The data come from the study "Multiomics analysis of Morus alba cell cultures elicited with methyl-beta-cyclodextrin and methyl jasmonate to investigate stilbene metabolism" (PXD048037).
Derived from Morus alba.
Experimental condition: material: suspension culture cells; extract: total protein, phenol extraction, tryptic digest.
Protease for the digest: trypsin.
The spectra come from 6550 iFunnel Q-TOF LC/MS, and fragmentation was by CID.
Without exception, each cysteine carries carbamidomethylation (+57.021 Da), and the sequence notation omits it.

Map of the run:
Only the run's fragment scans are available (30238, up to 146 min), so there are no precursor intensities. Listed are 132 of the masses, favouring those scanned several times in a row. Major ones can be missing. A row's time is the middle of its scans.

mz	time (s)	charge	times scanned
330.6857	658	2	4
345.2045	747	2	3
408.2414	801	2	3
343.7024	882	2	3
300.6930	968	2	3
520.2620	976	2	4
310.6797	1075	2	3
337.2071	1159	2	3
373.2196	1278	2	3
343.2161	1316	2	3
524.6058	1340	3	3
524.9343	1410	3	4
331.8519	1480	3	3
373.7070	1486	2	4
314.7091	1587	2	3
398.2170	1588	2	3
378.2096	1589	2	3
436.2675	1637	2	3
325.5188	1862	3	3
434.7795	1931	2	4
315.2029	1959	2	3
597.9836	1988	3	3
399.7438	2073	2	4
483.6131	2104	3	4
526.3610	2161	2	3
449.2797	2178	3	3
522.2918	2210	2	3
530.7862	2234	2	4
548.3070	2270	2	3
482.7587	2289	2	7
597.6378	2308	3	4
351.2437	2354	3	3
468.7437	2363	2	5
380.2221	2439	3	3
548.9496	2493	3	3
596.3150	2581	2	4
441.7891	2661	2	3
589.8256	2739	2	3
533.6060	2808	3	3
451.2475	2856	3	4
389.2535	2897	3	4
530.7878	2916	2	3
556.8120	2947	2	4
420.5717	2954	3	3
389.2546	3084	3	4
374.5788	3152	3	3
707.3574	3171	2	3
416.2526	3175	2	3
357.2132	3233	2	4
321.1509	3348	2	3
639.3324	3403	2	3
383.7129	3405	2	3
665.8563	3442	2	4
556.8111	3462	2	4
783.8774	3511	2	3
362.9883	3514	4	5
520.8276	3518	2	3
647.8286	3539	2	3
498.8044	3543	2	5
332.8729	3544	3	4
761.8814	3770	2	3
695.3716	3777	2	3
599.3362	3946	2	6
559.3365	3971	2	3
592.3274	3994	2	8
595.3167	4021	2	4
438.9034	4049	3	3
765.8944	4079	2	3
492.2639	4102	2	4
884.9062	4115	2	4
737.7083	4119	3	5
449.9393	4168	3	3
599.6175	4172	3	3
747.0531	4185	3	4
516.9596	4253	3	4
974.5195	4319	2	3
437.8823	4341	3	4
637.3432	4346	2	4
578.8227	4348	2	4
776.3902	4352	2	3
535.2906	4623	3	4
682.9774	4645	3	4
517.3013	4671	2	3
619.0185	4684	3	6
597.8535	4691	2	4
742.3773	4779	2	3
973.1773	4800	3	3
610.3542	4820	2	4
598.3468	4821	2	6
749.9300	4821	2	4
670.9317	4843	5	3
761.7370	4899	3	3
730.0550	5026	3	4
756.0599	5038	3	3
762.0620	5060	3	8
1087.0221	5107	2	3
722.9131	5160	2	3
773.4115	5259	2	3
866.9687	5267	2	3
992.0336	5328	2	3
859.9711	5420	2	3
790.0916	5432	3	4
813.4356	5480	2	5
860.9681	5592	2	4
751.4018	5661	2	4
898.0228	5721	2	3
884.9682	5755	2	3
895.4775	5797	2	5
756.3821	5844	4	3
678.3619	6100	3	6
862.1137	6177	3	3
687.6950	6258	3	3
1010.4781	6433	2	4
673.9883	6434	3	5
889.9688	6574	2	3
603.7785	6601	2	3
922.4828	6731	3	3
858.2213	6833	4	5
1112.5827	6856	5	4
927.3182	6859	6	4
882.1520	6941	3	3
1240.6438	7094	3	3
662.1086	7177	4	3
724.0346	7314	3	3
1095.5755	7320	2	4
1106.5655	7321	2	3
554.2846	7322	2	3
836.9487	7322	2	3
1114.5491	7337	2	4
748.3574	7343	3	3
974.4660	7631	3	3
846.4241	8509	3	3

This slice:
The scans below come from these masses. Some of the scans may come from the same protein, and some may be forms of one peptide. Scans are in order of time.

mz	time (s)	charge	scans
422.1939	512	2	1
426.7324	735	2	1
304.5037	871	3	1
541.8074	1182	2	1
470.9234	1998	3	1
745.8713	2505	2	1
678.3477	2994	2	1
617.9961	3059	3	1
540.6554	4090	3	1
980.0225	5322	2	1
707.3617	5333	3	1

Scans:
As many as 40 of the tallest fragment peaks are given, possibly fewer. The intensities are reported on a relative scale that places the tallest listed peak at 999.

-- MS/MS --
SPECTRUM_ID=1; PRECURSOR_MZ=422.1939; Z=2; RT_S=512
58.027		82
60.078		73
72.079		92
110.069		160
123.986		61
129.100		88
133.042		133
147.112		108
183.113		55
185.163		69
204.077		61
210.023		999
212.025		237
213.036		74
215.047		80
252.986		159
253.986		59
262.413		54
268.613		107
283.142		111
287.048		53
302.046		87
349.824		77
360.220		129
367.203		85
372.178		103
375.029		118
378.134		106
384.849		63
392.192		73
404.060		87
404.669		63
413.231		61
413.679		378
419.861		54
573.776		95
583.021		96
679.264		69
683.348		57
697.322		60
Possible sequences:
* CADHNVK [0.25]
* something else [0.75]
Protein: 40S ribosomal protein S12 (L484_003301, W9RC98, Morus notabilis), if the peptide is right
Assignments: V immonium (72.079), H immonium (110.069), a1 (133.042), y1 (147.112), a2 (204.077), y3 (360.220), prec-NH3^2+ (413.679), b6-H2O (679.264), y6 (683.348)

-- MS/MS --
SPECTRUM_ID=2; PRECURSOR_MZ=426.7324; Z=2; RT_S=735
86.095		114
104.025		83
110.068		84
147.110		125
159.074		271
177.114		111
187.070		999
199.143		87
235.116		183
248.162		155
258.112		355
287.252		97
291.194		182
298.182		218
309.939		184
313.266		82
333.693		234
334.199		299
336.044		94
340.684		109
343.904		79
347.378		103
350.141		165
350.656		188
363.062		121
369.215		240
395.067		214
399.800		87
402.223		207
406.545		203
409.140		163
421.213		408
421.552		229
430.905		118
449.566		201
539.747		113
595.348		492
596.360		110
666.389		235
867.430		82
Possible sequences:
* DAAPHLTK [0.95]
Protein: Dehydrogenase/reductase SDR family member 4 (L484_013612, W9QX41, Morus notabilis)
Assignments: L/I immonium (86.095), H immonium (110.068), y1 (147.110), a2 (159.074), b2 (187.070), y2 (248.162), b3 (258.112), y5^2+ (298.182), y6^2+ (333.693), y7^2+ (369.215), y5 (595.348), y6 (666.389)

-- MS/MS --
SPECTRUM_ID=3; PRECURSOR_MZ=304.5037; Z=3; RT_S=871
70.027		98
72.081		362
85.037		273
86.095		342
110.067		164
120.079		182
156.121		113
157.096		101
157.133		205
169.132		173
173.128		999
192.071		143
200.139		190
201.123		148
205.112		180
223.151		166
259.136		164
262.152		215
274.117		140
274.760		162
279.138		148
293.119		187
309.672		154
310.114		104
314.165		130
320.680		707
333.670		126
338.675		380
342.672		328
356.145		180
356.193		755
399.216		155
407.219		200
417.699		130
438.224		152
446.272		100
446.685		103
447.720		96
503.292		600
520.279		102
Possible sequences:
* SLAHGGLTR [0.80]
* something else [0.20]
Protein: 40S ribosomal protein S12 (L484_003301, W9RC98, Morus notabilis), if the peptide is right
Assignments: L/I immonium (86.095), a2 (173.128), b2 (201.123), b4^2+ (205.112), y2-NH3 (259.136), b7-H2O^2+ (309.672), y6^2+ (320.680), y7^2+ (356.193), y4 (446.272), y5 (503.292)

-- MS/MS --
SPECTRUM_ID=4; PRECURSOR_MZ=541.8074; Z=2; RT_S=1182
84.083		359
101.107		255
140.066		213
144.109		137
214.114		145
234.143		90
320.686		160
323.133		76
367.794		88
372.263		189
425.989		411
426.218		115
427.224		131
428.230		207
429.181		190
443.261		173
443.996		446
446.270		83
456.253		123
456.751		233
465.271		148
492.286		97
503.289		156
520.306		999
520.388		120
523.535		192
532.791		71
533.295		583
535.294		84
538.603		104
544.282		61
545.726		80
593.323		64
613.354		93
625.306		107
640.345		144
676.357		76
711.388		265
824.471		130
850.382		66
Possible sequences:
* K(+43.01)SLAHGGLTR [0.80]
* (+43.01)-KSLAHGGLTR [0.10]
The fragments leave the site open.
Protein: 40S ribosomal protein S12 (L484_003301, W9RC98, Morus notabilis)
Assignments (best match): b4 (443.261), y4 (446.270), y9^2+ (456.253), y5 (503.289), prec-NH3^2+ (533.295), y6 (640.345), b7-H2O (676.357), y7 (711.388), y8 (824.471)

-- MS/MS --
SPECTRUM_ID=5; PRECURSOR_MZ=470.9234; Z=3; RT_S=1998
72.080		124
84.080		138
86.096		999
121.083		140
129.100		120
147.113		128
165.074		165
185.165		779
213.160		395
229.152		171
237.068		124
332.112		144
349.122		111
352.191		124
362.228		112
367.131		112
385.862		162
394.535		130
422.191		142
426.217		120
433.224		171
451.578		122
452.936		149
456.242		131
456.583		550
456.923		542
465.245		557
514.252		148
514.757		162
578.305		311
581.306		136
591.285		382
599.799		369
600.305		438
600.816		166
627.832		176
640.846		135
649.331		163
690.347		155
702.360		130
Possible sequences:
* LVK(+43.01)ALCADHNVK [0.40]
* something else [0.60]
Protein: 40S ribosomal protein S12 (L484_003301, W9RC98, Morus notabilis), if the peptide is right
Assignments: V immonium (72.080), K-NH3 immonium (84.080), L/I immonium (86.096), y1-H2O (129.100), y1 (147.113), a2 (185.165), b2 (213.160), y2-NH3 (229.152), y7^2+ (422.191), y11^3+ (433.224), prec-NH3^3+ (465.245), y9^2+ (514.252), y9^2+ isotope (514.757), y10-NH3^2+ (591.285), y10^2+ (599.799), y10^2+ isotope (600.305), y11^2+ (649.331)

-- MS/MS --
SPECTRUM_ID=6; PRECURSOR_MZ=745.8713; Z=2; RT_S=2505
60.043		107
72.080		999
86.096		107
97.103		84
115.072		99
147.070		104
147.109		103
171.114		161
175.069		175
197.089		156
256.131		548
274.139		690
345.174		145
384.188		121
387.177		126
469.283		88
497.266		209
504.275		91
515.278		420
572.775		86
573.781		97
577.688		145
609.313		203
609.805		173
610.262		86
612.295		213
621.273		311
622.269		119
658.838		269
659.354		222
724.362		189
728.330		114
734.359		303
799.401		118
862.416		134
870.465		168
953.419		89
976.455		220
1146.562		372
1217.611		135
Possible sequences:
* SSVAGLNQISED(+14.02)EK [0.40]
* SSVAGLNQISEDE(+14.02)K [0.25]
* SSVAGLNQISE(+14.02)DEK [0.25]
The fragments leave the site open.
Protein: UTP--glucose-1-phosphate uridylyltransferase (L484_007784, W9S3E1, Morus notabilis)
Assignments (best match): S immonium (60.043), V immonium (72.080), L/I immonium (86.096), internal VA (171.114), b2 (175.069), b3-H2O (256.131), b3 (274.139), b4 (345.174), b5-H2O (384.188), b6-H2O (497.266), b6 (515.278), y10^2+ (573.781), y11^2+ (609.313), b7-NH3 (612.295), y5 (621.273), y12^2+ (658.838), y6 (734.359), y7 (862.416), b9 (870.465), y8 (976.455), y10 (1146.562), y11 (1217.611)

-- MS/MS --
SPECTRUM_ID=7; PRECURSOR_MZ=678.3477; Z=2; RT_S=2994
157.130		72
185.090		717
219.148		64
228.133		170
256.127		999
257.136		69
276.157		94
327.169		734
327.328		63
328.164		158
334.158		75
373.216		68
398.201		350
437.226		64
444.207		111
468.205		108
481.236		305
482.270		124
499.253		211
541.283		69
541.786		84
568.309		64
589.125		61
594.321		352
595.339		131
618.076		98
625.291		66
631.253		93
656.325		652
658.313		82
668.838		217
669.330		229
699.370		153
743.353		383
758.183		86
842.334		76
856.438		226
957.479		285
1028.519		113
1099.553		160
Possible sequences:
* (+43.01)-AAAAATLSPPDAEK [0.75]
* something else [0.25]
Protein: UTP--glucose-1-phosphate uridylyltransferase (L484_007784, W9S3E1, Morus notabilis), if the peptide is right
Assignments: y2 (276.157), b4 (328.164), y4-H2O (444.207), y11-H2O^2+ (541.283), y11-H2O^2+ isotope (541.786), y6 (656.325), prec-H2O^2+ (669.330), y7 (743.353), y8 (856.438), y9 (957.479), y10 (1028.519), y11 (1099.553)

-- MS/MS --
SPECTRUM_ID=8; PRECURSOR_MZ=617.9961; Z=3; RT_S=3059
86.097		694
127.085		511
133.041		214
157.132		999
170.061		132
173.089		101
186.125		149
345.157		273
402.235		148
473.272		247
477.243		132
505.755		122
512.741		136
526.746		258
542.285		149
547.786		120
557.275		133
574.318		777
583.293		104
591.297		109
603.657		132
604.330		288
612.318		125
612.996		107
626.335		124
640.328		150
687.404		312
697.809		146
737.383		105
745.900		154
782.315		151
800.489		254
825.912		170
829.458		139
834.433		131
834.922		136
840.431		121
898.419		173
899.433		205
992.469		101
Possible sequences:
* ALCADHNVK(+43.01)LITAPSAK [0.85]
* something else [0.15]
Protein: 40S ribosomal protein S12 (L484_003301, W9RC98, Morus notabilis)
Assignments: L/I immonium (86.097), C(cam) immonium (133.041), a2 (157.132), b3 (345.157), y4 (402.235), y5 (473.272), b9^2+ (526.746), y6 (574.318), b10^2+ (583.293), prec-NH3^3+ (612.318), y7 (687.404), y14-NH3^2+ (745.900), y8 (800.489), y15-NH3^2+ (825.912), y15^2+ (834.433)

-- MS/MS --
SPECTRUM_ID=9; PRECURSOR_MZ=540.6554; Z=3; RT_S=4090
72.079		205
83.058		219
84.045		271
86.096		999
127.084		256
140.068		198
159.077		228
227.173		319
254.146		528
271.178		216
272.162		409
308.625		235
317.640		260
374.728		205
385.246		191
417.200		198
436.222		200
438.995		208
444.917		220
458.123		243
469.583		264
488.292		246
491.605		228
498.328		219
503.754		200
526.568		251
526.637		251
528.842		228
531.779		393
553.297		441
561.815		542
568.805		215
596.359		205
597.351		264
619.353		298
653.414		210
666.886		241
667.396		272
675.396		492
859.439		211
Possible sequences: no peptide assigned

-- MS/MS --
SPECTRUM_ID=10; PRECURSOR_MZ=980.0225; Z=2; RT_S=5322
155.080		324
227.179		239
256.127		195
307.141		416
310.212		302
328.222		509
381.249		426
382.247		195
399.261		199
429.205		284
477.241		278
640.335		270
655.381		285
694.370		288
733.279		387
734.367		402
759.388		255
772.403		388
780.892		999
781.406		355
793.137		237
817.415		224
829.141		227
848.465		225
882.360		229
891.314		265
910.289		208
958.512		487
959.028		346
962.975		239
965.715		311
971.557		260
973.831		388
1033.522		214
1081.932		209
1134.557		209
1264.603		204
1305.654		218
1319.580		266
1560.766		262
Possible sequences:
* LITAPSAK(+43.01)TLGEWAGLCK [0.90]
Protein: 40S ribosomal protein S12 (L484_003301, W9RC98, Morus notabilis)
Assignments: b2 (227.179), internal APS (256.127), y2 (307.141), b3-H2O (310.212), b3 (328.222), b4-H2O (381.249), b4 (399.261), y4 (477.241), y6 (734.367), y14^2+ (780.892), y9 (1033.522), y10 (1134.557), y11 (1305.654), y14 (1560.766)

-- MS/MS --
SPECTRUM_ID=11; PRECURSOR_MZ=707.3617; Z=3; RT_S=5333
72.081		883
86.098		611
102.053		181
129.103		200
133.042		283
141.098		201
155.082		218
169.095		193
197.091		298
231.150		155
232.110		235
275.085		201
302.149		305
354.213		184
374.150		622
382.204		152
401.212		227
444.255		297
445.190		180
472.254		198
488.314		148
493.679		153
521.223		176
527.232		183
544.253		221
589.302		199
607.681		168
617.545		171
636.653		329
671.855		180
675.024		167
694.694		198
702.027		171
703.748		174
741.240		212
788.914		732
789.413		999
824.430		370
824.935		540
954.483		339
Possible sequences:
* VNCVAPGFVPTHFADFITK [0.60]
* something else [0.40]
Protein: Dehydrogenase/reductase SDR family member 4 (L484_013612, W9QX41, Morus notabilis), if the peptide is right
Assignments: V immonium (72.081), L/I immonium (86.098), y1-H2O (129.103), C(cam) immonium (133.042), b2-NH3 (197.091), internal PGF (302.149), b3 (374.150), b5-NH3 (527.232), b5 (544.253), y14^2+ (788.914), y14^2+ isotope (789.413), y15^2+ (824.430), y15^2+ isotope (824.935)

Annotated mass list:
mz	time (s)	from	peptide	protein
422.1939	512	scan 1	CADHNVK (only a guess)	40S ribosomal protein S12 (W9RC98), if the peptide is right
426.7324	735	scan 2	DAAPHLTK	Dehydrogenase/reductase SDR family member 4 (W9QX41)
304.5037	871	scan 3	SLAHGGLTR (uncertain)	40S ribosomal protein S12 (W9RC98), if the peptide is right
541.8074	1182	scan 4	K(+43.01)SLAHGGLTR (site uncertain)	40S ribosomal protein S12 (W9RC98)
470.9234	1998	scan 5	LVK(+43.01)ALCADHNVK (only a guess)	40S ribosomal protein S12 (W9RC98), if the peptide is right
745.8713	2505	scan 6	SSVAGLNQISED(+14.02)EK (site uncertain)	UTP--glucose-1-phosphate uridylyltransferase (W9S3E1)
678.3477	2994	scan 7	(+43.01)-AAAAATLSPPDAEK (uncertain)	UTP--glucose-1-phosphate uridylyltransferase (W9S3E1), if the peptide is right
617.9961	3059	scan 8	ALCADHNVK(+43.01)LITAPSAK	40S ribosomal protein S12 (W9RC98)
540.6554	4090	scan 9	unknown	-
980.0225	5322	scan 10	LITAPSAK(+43.01)TLGEWAGLCK	40S ribosomal protein S12 (W9RC98)
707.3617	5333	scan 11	VNCVAPGFVPTHFADFITK (uncertain)	Dehydrogenase/reductase SDR family member 4 (W9QX41), if the peptide is right

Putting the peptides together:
- Scans 4, 8 and 10: 3 peptides of 40S ribosomal protein S12 (L484_003301, W9RC98, Morus notabilis). These scans cover residues 13-22 and 56-82 of its 120 residues. Scans 1, 3 and 5 may belong here too.